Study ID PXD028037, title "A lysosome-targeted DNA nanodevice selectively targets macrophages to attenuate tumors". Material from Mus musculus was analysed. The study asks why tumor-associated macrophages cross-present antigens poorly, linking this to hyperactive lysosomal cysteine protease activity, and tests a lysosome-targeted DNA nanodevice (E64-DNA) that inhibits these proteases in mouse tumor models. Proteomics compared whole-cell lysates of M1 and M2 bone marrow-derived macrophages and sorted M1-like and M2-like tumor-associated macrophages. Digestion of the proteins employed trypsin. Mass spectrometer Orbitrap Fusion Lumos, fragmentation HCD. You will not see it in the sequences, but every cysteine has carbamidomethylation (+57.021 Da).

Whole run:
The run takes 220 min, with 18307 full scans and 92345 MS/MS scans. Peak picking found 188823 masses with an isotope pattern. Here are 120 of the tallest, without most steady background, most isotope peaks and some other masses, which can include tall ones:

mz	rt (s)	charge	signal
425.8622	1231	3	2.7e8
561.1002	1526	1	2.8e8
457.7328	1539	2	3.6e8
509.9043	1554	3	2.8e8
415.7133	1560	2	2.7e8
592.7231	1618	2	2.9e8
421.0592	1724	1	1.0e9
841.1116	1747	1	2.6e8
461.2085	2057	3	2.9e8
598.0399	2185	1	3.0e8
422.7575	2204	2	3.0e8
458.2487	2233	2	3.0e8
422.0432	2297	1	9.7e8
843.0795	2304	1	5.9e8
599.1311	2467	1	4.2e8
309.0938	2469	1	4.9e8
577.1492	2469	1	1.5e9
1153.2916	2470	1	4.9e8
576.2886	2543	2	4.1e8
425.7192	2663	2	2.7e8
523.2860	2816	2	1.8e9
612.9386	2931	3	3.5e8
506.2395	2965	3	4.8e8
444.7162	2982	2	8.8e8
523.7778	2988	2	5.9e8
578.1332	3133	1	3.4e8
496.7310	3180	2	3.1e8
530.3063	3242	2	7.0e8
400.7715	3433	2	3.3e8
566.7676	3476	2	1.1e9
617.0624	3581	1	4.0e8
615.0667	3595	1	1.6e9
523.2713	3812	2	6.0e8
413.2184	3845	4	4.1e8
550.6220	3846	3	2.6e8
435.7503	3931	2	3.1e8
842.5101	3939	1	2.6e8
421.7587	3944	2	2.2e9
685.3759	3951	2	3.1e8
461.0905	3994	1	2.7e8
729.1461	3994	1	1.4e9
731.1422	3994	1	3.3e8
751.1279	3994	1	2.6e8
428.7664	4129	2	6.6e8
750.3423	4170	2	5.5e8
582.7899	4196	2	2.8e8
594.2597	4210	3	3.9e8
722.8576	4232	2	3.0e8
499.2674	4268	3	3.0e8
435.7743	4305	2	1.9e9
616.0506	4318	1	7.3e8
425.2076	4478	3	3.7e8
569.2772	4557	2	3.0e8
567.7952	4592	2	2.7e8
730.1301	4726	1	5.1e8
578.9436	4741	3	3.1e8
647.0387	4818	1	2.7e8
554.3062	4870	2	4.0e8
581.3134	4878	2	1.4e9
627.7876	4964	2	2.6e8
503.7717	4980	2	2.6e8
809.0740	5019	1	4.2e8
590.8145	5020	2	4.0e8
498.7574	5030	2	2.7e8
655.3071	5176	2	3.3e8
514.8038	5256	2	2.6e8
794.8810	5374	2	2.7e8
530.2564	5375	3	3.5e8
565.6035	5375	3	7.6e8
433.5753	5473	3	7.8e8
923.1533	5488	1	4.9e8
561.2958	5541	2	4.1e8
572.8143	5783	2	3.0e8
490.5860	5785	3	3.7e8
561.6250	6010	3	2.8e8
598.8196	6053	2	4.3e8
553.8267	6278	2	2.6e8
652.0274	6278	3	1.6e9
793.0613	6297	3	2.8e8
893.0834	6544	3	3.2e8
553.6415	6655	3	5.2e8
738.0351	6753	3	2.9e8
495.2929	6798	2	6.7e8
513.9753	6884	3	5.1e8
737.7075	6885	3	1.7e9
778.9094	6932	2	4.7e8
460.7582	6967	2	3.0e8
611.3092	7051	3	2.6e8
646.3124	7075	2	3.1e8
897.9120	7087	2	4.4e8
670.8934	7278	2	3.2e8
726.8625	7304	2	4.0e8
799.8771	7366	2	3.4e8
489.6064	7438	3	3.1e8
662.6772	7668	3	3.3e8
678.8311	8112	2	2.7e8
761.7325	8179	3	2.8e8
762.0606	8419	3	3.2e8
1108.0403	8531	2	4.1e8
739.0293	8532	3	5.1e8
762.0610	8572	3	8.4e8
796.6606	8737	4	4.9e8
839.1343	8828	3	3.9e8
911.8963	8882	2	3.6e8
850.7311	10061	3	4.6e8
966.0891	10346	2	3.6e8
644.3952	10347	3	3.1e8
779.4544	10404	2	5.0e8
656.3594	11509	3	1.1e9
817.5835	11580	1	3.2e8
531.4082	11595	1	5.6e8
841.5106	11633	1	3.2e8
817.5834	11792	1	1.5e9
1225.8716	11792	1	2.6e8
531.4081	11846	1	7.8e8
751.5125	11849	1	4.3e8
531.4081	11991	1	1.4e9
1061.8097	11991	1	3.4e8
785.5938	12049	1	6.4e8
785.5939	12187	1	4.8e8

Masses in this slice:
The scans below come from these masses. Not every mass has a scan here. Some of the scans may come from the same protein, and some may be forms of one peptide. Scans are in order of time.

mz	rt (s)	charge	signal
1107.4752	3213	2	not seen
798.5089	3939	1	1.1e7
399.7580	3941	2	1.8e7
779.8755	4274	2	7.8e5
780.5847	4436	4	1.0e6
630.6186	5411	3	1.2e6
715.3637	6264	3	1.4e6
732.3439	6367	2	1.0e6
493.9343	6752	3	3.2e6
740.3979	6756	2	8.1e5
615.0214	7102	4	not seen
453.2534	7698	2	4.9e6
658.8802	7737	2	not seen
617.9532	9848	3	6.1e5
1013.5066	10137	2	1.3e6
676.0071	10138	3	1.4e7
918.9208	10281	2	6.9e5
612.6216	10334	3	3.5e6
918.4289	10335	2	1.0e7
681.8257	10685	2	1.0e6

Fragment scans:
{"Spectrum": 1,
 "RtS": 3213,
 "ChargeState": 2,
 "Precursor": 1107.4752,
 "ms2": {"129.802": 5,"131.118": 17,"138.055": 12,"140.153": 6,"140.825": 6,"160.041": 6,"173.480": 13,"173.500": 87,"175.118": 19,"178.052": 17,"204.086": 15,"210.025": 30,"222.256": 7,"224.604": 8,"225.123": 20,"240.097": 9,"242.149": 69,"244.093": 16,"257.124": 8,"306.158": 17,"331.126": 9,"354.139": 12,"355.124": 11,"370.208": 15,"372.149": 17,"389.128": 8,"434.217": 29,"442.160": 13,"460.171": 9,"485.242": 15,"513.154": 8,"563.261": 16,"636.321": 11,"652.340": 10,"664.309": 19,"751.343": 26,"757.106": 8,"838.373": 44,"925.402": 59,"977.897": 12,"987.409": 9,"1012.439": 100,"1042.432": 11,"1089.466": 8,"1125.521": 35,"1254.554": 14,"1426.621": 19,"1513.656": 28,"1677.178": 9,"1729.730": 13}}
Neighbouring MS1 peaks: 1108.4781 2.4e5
Top hit: IQQDSESGDELSSSSTEQMR (prob. 99%)
Protein: Rho GTPase-activating protein 12 (Arhgap12, Q8C0D4)
Ions assigned: y1 (175.118), b2-NH3 (225.123), b2 (242.149), int QD (244.093), int QQ (257.124), y2 (306.158), int QDS (331.126), b3 (370.208), int QQD (372.149), int ESGD (389.128), y3 (434.217), int QDSE (460.171), b4 (485.242), y4 (563.261), y5 (664.309), y6 (751.343), y7 (838.373), y8 (925.402), y18-H2O++ (977.897), y9 (1012.439), y19-NH3++ (1042.432), y10 (1125.521), y11 (1254.554), y13 (1426.621), y14 (1513.656), y16 (1729.730)

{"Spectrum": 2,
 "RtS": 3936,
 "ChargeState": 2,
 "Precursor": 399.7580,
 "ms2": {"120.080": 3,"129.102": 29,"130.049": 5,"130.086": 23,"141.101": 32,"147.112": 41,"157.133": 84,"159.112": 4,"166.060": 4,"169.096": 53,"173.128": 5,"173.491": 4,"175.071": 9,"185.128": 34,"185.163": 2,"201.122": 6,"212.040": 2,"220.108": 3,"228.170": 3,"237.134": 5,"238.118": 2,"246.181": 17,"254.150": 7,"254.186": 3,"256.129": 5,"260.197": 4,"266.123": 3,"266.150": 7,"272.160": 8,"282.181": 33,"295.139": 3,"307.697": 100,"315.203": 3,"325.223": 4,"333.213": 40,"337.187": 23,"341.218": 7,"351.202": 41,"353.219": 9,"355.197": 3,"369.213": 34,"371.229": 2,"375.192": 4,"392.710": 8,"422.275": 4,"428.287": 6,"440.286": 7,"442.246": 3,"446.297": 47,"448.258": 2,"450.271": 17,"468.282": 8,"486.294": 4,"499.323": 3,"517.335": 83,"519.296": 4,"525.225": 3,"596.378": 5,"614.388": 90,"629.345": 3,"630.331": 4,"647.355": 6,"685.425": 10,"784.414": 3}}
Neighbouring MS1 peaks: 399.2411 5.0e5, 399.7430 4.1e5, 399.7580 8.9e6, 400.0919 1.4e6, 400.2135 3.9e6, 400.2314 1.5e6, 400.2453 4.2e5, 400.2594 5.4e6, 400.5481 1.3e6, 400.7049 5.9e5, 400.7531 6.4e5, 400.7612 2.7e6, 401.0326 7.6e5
Top hit: LAPALSVK (prob. 99%)
Protein: Transaldolase (Taldo1, Q93092)
Ions assigned: y1-H2O (129.102), y1-NH3 (130.086), int AP-CO (141.101), y1 (147.112), a2 (157.133), int AP (169.096), int LS-CO (173.128), b2 (185.128), int LS (201.122), y2-H2O (228.170), y2 (246.181), int ALS-H2O (254.150), a3 (254.186), int ALS (272.160), b3 (282.181), y6++ (307.697), y3-H2O (315.203), a4 (325.223), y3 (333.213), b4 (353.219), int PALS (369.213), int ALSV (371.229), y4-H2O (428.287), y4 (446.297), int PALSV (468.282), y5-H2O (499.323), y5 (517.335), y6-H2O (596.378), y6 (614.388), y7 (685.425)

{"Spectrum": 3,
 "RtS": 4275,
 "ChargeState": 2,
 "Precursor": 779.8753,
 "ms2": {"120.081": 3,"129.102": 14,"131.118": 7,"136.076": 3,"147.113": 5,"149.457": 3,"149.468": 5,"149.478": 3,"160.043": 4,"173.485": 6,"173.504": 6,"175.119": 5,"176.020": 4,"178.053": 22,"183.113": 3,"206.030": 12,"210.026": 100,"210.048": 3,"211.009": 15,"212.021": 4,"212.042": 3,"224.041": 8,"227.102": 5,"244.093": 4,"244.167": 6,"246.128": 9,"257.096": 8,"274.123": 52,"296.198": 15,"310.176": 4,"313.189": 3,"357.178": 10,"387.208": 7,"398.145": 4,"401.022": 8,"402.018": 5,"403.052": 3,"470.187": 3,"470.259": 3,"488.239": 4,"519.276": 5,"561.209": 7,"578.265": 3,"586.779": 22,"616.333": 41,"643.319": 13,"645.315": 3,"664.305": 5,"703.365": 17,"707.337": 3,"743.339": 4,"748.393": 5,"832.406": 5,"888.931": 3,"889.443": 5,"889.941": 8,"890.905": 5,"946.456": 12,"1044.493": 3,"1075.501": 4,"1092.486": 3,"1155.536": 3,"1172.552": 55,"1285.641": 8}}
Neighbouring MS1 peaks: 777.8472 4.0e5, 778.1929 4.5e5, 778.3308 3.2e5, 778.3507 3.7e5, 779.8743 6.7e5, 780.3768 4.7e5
Top hit: LCLPENESPPTSSK (prob. 99%)
Protein: Rho GTPase-activating protein 12 (Arhgap12, Q8C0D4)
Ions assigned: y1-H2O (129.102), y1 (147.113), int PE (227.102), int EN (244.093), a2 (246.128), b2 (274.123), b3 (387.208), int PENE (470.187), y5 (519.276), y11-NH3++ (578.265), y11++ (586.779), y6 (616.333), y12++ (643.319), y7 (703.365), y8 (832.406), y9 (946.456), y10 (1075.501), y11-NH3 (1155.536), y11 (1172.552), y12 (1285.641)

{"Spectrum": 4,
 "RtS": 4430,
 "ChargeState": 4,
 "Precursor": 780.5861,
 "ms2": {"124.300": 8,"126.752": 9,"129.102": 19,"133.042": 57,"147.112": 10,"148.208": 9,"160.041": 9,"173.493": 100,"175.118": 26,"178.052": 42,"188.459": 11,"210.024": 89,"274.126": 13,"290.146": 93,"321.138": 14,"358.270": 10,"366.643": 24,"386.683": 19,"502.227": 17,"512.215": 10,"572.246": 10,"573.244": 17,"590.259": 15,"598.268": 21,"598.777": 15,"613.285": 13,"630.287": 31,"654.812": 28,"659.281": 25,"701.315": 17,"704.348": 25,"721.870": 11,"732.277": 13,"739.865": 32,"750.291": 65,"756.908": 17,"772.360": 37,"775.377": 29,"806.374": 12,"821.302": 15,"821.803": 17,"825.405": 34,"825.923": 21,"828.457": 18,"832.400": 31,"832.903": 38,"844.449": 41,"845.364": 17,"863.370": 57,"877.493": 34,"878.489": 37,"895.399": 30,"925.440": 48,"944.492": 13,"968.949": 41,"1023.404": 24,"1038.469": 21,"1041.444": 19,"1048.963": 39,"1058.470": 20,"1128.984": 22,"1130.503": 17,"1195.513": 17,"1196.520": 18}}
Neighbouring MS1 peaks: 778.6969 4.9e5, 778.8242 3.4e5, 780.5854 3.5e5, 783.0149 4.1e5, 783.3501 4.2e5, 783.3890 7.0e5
Top hit: HTSYTCICCSGENAAVLHYGHAGAPN[Deamidated]DR (prob. 99%)
Protein: Xaa-Pro dipeptidase (Pepd, Q11136)
Ions assigned: Imm-C(cam) (133.042), y1 (175.118), y2 (290.146), b6-H2O++ (366.643), y4 (502.227), b5-H2O (572.246), b5 (590.259), y11++ (598.268), y6 (630.287), y12++ (654.812), y7 (701.315), y13++ (704.348), b6-H2O (732.277), y14++ (739.865), b6 (750.291), y15++ (775.377), b14++ (821.302), b14++ isotope (821.803), y16++ (832.400), y16++ isotope (832.903), b7-H2O (845.364), b7 (863.370), y9 (895.399), y18++ (925.440), y19++ (968.949), b8 (1023.404), y10-NH3 (1041.444), y20++ (1048.963), y10 (1058.470), y21++ (1128.984), y11 (1195.513), y11 isotope (1196.520)

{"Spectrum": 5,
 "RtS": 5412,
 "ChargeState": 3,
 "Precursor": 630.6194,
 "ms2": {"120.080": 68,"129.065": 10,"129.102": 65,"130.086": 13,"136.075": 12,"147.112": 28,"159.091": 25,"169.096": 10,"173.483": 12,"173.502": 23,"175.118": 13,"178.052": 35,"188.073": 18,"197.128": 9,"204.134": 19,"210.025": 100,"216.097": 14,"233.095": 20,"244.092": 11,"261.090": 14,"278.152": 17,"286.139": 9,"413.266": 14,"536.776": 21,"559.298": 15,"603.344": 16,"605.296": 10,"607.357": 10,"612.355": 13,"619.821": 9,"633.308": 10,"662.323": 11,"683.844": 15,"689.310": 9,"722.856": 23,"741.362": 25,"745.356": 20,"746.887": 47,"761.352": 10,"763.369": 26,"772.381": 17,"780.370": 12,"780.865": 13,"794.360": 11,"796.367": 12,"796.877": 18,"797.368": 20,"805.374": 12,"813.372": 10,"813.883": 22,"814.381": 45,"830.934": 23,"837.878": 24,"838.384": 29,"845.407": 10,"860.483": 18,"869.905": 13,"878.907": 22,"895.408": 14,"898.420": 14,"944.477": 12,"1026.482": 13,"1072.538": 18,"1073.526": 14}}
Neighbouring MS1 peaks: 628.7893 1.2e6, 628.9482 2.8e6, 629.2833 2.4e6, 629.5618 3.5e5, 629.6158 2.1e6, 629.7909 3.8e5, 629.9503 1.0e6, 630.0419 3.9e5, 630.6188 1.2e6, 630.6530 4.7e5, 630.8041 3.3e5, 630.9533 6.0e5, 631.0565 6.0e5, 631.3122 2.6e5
Top hit: TNDDWWQVRPDENSK (prob. 99%)
Protein: Rho GTPase-activating protein 12 (Arhgap12, Q8C0D4)
Ions assigned: y1-H2O (129.102), y1-NH3 (130.086), y1 (147.112), Imm-W (159.091), b2 (216.097), y9++ (536.776), y6 (689.310), y11++ (722.856), y12++ (780.370), y12++ isotope (780.865), y13++ (837.878), y13++ isotope (838.384), y7 (845.407), y8 (944.477), y9 (1072.538)

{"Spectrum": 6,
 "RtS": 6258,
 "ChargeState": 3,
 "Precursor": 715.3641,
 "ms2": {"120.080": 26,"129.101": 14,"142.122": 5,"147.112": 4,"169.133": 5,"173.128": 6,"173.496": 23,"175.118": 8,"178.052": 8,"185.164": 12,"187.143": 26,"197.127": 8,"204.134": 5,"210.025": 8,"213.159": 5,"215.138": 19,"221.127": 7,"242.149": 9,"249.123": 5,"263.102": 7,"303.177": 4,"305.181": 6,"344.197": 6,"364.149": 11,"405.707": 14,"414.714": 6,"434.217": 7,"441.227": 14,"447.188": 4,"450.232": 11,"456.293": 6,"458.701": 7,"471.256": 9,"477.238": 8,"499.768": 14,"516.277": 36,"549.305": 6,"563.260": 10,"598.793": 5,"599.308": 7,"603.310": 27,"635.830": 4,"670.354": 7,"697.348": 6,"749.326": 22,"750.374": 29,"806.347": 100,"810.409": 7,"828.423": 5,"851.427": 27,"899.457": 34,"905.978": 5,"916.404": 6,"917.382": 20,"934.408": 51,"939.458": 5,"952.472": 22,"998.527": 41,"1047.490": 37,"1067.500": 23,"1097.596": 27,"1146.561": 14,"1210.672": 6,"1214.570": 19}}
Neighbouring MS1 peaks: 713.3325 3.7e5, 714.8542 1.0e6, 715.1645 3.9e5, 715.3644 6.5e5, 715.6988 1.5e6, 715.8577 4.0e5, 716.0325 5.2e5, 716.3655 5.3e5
Top hit: KN[Deamidated]GAVQAASAVVLQGGEEMQR (prob. 95%)
Protein: Xaa-Pro dipeptidase (Pepd, Q11136)
Ions assigned: y1 (175.118), int VL-CO (185.164), int VL (213.159), int LQ (242.149), y2 (303.177), b9-H2O++ (405.707), b9++ (414.714), y3 (434.217), b10-H2O++ (441.227), b10++ (450.232), y8-H2O++ (458.701), b5 (471.256), b11++ (499.768), b12++ (549.305), y4 (563.260), b6 (599.308), b7 (670.354), y6 (749.326), y7 (806.347), b9-H2O (810.409), b9 (828.423), b10 (899.457), y8-H2O (916.404), y8-NH3 (917.382), y8 (934.408), b11 (998.527), y9 (1047.490), b12 (1097.596), y10 (1146.561), b13 (1210.672)

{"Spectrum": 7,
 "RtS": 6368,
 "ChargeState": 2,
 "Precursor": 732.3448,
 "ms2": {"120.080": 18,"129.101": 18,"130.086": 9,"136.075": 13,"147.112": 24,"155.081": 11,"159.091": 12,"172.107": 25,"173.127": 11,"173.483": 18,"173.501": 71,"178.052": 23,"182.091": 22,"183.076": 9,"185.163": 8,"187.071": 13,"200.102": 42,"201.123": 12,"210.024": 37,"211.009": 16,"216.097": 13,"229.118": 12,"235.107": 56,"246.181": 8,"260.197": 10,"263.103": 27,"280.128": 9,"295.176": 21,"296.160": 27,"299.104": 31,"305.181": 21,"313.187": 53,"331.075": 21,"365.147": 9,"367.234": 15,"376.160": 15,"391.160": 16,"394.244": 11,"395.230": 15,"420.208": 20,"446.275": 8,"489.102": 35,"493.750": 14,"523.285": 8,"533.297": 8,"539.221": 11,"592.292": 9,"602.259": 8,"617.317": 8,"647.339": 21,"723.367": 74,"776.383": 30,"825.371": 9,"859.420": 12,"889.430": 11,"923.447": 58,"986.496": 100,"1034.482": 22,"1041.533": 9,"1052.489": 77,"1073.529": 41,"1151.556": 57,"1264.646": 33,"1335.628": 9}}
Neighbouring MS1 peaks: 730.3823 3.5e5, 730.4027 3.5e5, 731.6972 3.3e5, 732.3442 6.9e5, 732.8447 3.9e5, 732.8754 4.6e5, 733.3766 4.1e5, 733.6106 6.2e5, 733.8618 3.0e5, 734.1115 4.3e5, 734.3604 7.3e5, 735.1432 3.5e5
Top hit: DFQSPGEQEWLK (prob. 99%)
Protein: a variant or close relative of Rho GTPase-activating protein 12 (Arhgap12, Q8C0D4)
Ions assigned: Imm-F (120.080), y1-H2O (129.101), y1-NH3 (130.086), y1 (147.112), Imm-W (159.091), a2 (235.107), y2 (260.197), b2 (263.103), b3 (391.160), y3 (446.275), y8++ (493.750), y10-H2O++ (592.292), y8 (986.496), y9 (1073.529)
Likely interfering peptide: QALVEFENIDSAK (2+, m/z 732.37): b2 (200.102), y3 (305.181), b3 (313.187), y4 (420.208), y6 (647.339), y8 (923.447), y9 (1052.489), y10 (1151.556), y11 (1264.646)

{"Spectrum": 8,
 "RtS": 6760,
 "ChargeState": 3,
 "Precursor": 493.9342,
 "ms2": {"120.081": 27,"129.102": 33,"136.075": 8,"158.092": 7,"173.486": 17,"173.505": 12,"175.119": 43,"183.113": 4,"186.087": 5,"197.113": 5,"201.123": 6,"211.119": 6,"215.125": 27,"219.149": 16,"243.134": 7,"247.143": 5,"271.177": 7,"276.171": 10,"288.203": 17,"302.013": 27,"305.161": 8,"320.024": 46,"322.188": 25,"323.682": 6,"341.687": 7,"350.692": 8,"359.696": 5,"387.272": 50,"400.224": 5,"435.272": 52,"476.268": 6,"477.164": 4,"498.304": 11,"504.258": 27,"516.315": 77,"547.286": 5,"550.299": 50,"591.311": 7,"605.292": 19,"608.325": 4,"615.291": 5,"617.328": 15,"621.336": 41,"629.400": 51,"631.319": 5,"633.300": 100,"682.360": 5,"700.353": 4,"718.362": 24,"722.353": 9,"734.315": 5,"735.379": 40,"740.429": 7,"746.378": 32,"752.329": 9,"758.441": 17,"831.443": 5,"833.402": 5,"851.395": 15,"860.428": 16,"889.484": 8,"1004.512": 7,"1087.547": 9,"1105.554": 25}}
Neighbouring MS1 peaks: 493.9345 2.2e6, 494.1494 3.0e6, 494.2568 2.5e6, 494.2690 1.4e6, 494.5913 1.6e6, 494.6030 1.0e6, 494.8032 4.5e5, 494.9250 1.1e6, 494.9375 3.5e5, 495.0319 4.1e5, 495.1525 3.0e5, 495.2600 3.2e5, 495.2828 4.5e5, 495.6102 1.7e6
Top hit: VFKTDMELEVLR (prob. 99%)
Protein: Xaa-Pro dipeptidase (Pepd, Q11136)
Ions assigned: Imm-F (120.081), y1-NH3 (158.092), y1 (175.119), a2 (219.149), b2 (247.143), y2-NH3 (271.177), y2 (288.203), y3 (387.272), int TDME (477.164), y4-H2O (498.304), y4 (516.315), b5 (591.311), y10-H2O++ (608.325), y10++ (617.328), y5 (629.400), b6 (722.353), y6-H2O (740.429), y6 (758.441), b7 (851.395), y7 (889.484), y8 (1004.512), y9-H2O (1087.547), y9 (1105.554)
Likely interfering peptide: ARFEELNADLFR (3+, m/z 494.26): y2 (322.188), y3 (435.272), b4 (504.258), y4 (550.299), y5 (621.336), b5 (633.300), y6 (735.379), b6 (746.378), b7 (860.428)

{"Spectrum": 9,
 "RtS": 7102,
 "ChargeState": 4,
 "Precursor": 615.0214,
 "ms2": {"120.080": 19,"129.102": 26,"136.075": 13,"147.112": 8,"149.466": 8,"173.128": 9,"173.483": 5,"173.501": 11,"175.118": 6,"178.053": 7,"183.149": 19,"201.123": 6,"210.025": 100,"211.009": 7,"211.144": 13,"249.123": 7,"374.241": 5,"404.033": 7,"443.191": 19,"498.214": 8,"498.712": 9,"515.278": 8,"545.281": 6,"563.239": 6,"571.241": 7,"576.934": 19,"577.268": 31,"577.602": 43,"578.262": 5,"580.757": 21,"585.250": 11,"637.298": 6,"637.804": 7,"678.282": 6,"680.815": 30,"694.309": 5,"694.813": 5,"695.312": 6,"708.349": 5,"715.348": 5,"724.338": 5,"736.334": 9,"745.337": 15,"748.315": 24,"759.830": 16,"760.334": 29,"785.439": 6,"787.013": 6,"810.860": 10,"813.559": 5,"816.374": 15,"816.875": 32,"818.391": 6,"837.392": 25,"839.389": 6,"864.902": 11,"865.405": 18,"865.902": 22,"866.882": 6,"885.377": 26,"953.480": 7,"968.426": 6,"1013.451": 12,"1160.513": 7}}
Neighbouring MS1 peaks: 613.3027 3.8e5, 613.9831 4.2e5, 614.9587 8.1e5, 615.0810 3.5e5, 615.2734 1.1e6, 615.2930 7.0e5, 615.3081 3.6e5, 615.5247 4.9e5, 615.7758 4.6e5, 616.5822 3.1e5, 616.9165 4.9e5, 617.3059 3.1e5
Top hit: VGMKEYEMESLFQHYCYSR (prob. 99%)
Protein: Xaa-Pro dipeptidase (Pepd, Q11136)
Ions assigned: Imm-F (120.080), a2 (129.102), Imm-Y (136.075), y1 (175.118), y6++ (443.191), y7-H2O++ (498.214), y7-NH3++ (498.712), b5 (545.281), y8++ (580.757), y4 (585.250), y9++ (637.298), y9++ isotope (637.804), y10++ (680.815), b6 (708.349), y11-H2O++ (736.334), y11++ (745.337), y5 (748.315), y12++ (810.860), b7 (837.392), y6 (885.377), b8 (968.426), y8 (1160.513)

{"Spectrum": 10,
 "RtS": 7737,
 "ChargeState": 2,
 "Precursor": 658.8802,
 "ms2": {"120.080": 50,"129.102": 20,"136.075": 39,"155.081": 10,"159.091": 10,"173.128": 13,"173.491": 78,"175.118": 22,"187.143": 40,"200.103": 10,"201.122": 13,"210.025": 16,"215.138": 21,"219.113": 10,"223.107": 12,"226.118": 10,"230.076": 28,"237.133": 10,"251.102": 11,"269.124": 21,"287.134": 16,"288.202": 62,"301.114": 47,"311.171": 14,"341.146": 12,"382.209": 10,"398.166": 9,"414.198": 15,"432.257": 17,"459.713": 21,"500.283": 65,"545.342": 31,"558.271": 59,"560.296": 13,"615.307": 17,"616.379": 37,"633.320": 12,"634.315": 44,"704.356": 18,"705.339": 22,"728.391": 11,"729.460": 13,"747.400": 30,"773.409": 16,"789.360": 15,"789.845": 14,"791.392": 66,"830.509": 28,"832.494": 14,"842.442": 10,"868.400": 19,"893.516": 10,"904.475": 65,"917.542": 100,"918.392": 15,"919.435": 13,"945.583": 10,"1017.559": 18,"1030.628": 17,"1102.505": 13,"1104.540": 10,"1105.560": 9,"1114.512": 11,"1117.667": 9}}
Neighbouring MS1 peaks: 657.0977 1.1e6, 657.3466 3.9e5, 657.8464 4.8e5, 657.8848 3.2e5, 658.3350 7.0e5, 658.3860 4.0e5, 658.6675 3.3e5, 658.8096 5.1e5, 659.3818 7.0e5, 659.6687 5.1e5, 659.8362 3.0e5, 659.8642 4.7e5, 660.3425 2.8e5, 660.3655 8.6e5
Top hit: AGASISTLAGLSLR (prob. 99%)
Protein: Dynactin subunit 4 (Dctn4, Q8CBY8)
Ions assigned: y1 (175.118), b3 (200.103), b4-H2O (269.124), b4 (287.134), y2 (288.202), b5-H2O (382.209), y5 (545.342), y6 (616.379), y7 (729.460), y8 (830.509), y9 (917.542), y10 (1030.628), y11 (1117.667)
Likely interfering peptide: DNALLSAIEESR (2+, m/z 659.34): b2 (230.076), b3 (301.114), b4 (414.198), y5 (633.320), y6 (704.356), y7 (791.392), y8 (904.475), y9 (1017.559)

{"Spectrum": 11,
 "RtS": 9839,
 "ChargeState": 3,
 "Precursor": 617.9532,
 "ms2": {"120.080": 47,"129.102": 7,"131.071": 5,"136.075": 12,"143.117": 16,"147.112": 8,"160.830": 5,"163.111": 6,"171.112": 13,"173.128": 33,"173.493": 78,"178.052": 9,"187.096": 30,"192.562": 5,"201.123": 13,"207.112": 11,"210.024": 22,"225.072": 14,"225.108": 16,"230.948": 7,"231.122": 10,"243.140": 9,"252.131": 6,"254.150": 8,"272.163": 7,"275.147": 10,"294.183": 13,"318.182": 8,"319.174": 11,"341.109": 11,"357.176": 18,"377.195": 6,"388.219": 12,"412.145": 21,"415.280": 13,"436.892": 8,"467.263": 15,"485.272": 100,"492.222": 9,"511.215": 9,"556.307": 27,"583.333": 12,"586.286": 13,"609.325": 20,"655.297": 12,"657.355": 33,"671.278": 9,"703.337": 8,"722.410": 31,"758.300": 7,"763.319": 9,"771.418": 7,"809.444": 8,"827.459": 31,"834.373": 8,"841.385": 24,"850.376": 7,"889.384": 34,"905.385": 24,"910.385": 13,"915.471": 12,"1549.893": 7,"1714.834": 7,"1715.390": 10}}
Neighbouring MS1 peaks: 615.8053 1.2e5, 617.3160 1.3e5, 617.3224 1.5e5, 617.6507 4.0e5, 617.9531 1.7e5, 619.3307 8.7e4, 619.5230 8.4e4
Top hit: TVGMLSNM[Oxidation]ISFYDMAR (prob. 80%) / TVGM[Oxidation]LSNMISFYDMAR (prob. 10%)
These differ only in where the modification sits.
Protein: V-type proton ATPase catalytic subunit A (Atp6v1a, P50516)
Ions assigned (top candidate): Imm-F (120.080), Imm-Y (136.075), a2 (173.128), b2 (201.123), y3 (377.195), y4 (492.222), b7 (703.337), b8 (850.376), y7 (889.384)

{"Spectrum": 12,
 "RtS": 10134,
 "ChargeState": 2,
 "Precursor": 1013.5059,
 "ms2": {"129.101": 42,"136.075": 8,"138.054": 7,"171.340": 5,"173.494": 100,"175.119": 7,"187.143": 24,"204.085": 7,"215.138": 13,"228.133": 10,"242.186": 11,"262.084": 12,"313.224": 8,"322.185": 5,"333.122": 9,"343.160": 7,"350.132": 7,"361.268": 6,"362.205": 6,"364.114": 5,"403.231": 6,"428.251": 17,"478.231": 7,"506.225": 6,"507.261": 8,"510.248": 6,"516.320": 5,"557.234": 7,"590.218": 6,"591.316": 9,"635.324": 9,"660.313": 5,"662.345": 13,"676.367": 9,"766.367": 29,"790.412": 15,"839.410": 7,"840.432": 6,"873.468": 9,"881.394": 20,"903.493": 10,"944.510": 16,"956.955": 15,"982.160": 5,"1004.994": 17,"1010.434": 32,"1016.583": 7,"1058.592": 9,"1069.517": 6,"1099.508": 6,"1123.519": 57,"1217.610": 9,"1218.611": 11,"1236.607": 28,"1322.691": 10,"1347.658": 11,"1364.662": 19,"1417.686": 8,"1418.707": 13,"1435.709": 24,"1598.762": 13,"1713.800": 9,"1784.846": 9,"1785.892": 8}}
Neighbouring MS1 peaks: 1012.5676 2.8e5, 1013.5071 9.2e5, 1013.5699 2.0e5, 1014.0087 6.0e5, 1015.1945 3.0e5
Top hit: IKADYAQLLEDMQNAFR (prob. 99%)
Protein: V-type proton ATPase catalytic subunit A (Atp6v1a, P50516)
Ions assigned: Imm-Y (136.075), y1 (175.119), b2 (242.186), b3 (313.224), y2 (322.185), int ADY (350.132), b4 (428.251), int KADY (478.231), y4 (507.261), b5 (591.316), y5 (635.324), b6 (662.345), y6 (766.367), b7 (790.412), y7 (881.394), b8 (903.493), y16++ (956.955), precursor-NH3++ (1004.994), y8 (1010.434), b9 (1016.583), y9 (1123.519), y10 (1236.607), y11 (1364.662), y12-H2O (1417.686), y12 (1435.709), y13 (1598.762), y14 (1713.800), y15 (1784.846)

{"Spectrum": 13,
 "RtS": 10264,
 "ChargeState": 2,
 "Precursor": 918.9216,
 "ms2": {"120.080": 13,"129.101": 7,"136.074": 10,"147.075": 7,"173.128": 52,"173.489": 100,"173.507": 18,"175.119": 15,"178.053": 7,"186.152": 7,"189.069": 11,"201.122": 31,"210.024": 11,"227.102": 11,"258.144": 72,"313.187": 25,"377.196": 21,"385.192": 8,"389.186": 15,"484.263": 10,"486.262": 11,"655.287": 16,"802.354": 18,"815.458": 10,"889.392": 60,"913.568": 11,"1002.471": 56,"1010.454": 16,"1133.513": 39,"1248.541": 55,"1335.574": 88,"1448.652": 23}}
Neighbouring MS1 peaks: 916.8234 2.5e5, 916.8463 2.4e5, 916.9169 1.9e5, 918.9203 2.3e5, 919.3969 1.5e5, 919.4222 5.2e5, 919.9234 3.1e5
Top hit: TVGMLSN[Deamidated]MISFYDMAR (prob. 99%)
Protein: V-type proton ATPase catalytic subunit A (Atp6v1a, P50516)
Ions assigned: Imm-F (120.080), Imm-Y (136.074), a2 (173.128), y1 (175.119), int GM (189.069), b2 (201.122), b3 (258.144), y3 (377.196), b4 (389.186), b5-H2O (484.263), y5 (655.287), y6 (802.354), y7 (889.392), y8 (1002.471), y9 (1133.513), y10 (1248.541), y11 (1335.574), y12 (1448.652)

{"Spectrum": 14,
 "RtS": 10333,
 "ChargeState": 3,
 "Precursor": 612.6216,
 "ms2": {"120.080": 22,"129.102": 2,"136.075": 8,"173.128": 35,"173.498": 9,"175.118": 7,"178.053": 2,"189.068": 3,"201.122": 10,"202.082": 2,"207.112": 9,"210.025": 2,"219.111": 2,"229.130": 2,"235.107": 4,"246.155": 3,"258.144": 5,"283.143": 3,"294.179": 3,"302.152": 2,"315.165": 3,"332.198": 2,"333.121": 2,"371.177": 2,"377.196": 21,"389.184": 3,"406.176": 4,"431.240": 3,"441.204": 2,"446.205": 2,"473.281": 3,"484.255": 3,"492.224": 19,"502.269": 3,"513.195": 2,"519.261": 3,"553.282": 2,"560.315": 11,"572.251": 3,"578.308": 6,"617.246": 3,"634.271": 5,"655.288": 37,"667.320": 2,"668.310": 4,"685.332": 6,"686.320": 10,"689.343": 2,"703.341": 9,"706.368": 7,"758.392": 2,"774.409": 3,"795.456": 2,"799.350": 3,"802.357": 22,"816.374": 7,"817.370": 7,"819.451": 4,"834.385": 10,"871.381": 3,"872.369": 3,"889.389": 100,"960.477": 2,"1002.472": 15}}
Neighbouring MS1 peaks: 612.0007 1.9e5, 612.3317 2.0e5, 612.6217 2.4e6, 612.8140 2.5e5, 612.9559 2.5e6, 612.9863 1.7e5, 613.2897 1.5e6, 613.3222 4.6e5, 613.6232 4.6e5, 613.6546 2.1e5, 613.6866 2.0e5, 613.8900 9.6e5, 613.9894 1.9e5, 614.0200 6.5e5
Relative to scan 13, the neutral mass is about 0.99 Da lighter. The peaks in common include that scan's b3, b4, y1, y3, y5, y6, y7 and y8.
Top hit: TVGMLSNMISFYDMAR (prob. 99%)
Protein: V-type proton ATPase catalytic subunit A (Atp6v1a, P50516)
Ions assigned: Imm-F (120.080), Imm-Y (136.075), a2 (173.128), y1 (175.118), int GM (189.068), b2 (201.122), int SN (202.082), int SF-CO (207.112), y2-NH3 (229.130), int SF (235.107), y2 (246.155), b3 (258.144), int GML (302.152), int LSN (315.165), int SNM (333.121), b4-H2O (371.177), y3 (377.196), b4 (389.184), int MLSN (446.205), b5-H2O (484.255), y4 (492.224), b5 (502.269), int SFYD (513.195), y5 (655.288), b7-H2O (685.332), b7-NH3 (686.320), b7 (703.341), y6 (802.357), b8-H2O (816.374), b8-NH3 (817.370), b8 (834.385), y7-H2O (871.381), y7-NH3 (872.369), y7 (889.389), y8 (1002.472)

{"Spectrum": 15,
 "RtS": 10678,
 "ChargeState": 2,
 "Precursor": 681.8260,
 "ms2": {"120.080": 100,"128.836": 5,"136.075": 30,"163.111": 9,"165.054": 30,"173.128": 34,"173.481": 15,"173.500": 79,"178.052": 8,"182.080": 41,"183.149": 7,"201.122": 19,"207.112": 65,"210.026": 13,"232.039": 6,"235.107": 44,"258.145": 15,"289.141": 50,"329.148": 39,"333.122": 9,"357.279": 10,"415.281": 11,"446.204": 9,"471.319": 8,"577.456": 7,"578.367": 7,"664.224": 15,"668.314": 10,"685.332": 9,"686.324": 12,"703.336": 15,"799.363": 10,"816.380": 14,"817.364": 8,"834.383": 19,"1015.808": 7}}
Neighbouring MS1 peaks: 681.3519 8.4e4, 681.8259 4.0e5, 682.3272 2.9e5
Against scan 14, this peptide measures about 473.21 Da lighter. Shared peaks include that scan's b2, b3, b7 and b8. Shifted by that mass: that scan's y5 to 182.080 (y1 here), y6 to 329.148 (y2 here).
Top hit: TVGMLSNMISFY (prob. 99%)
Protein: V-type proton ATPase catalytic subunit A (Atp6v1a, P50516)
Ions assigned: Imm-F (120.080), Imm-Y (136.075), a2 (173.128), y1 (182.080), b2 (201.122), int SF-CO (207.112), int SF (235.107), b3 (258.145), y2 (329.148), int SNM (333.122), int MLSN (446.204), b7-H2O (685.332), b7-NH3 (686.324), b7 (703.336), b8-H2O (816.380), b8-NH3 (817.364), b8 (834.383)

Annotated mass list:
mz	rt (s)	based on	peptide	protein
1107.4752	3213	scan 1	IQQDSESGDELSSSSTEQMR	Arhgap12
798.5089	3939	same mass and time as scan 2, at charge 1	LAPALSVK	Taldo1
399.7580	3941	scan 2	LAPALSVK	Taldo1
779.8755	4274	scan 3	LCLPENESPPTSSK	Arhgap12
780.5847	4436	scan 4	HTSYTCICCSGENAAVLHYGHAGAPN[Deamidated]DR	Pepd
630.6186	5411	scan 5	TNDDWWQVRPDENSK	Arhgap12
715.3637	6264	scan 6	KN[Deamidated]GAVQAASAVVLQGGEEMQR	Pepd
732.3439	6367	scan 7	DFQSPGEQEWLK	a variant or close relative of Arhgap12
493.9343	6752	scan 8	VFKTDMELEVLR	Pepd
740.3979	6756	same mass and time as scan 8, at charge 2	VFKTDMELEVLR	Pepd
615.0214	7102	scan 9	VGMKEYEMESLFQHYCYSR	Pepd
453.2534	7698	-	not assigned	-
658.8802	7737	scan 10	AGASISTLAGLSLR	Dctn4
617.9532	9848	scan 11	TVGMLSNM[Oxidation]ISFYDMAR (site uncertain)	Atp6v1a
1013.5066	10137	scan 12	IKADYAQLLEDMQNAFR	Atp6v1a
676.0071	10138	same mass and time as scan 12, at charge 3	IKADYAQLLEDMQNAFR	Atp6v1a
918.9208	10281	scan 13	TVGMLSN[Deamidated]MISFYDMAR	Atp6v1a
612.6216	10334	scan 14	TVGMLSNMISFYDMAR	Atp6v1a
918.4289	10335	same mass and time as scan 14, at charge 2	TVGMLSNMISFYDMAR	Atp6v1a
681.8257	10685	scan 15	TVGMLSNMISFY	Atp6v1a

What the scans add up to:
- Scans 1, 3, 5 and 7: 4 peptides of Rho GTPase-activating protein 12 (Arhgap12, Q8C0D4) or of its close relatives.
- Scans 4, 6, 8 and 9: 4 peptides of Xaa-Pro dipeptidase (Pepd, Q11136). These scans cover residues 36-56, 185-196, 215-233 and 238-265 of its 493 residues.
- Scans 11, 12, 13, 14 and 15: 3 peptides of V-type proton ATPase catalytic subunit A (Atp6v1a, P50516). These scans cover residues 537-552 and 597-613 of its 617 residues.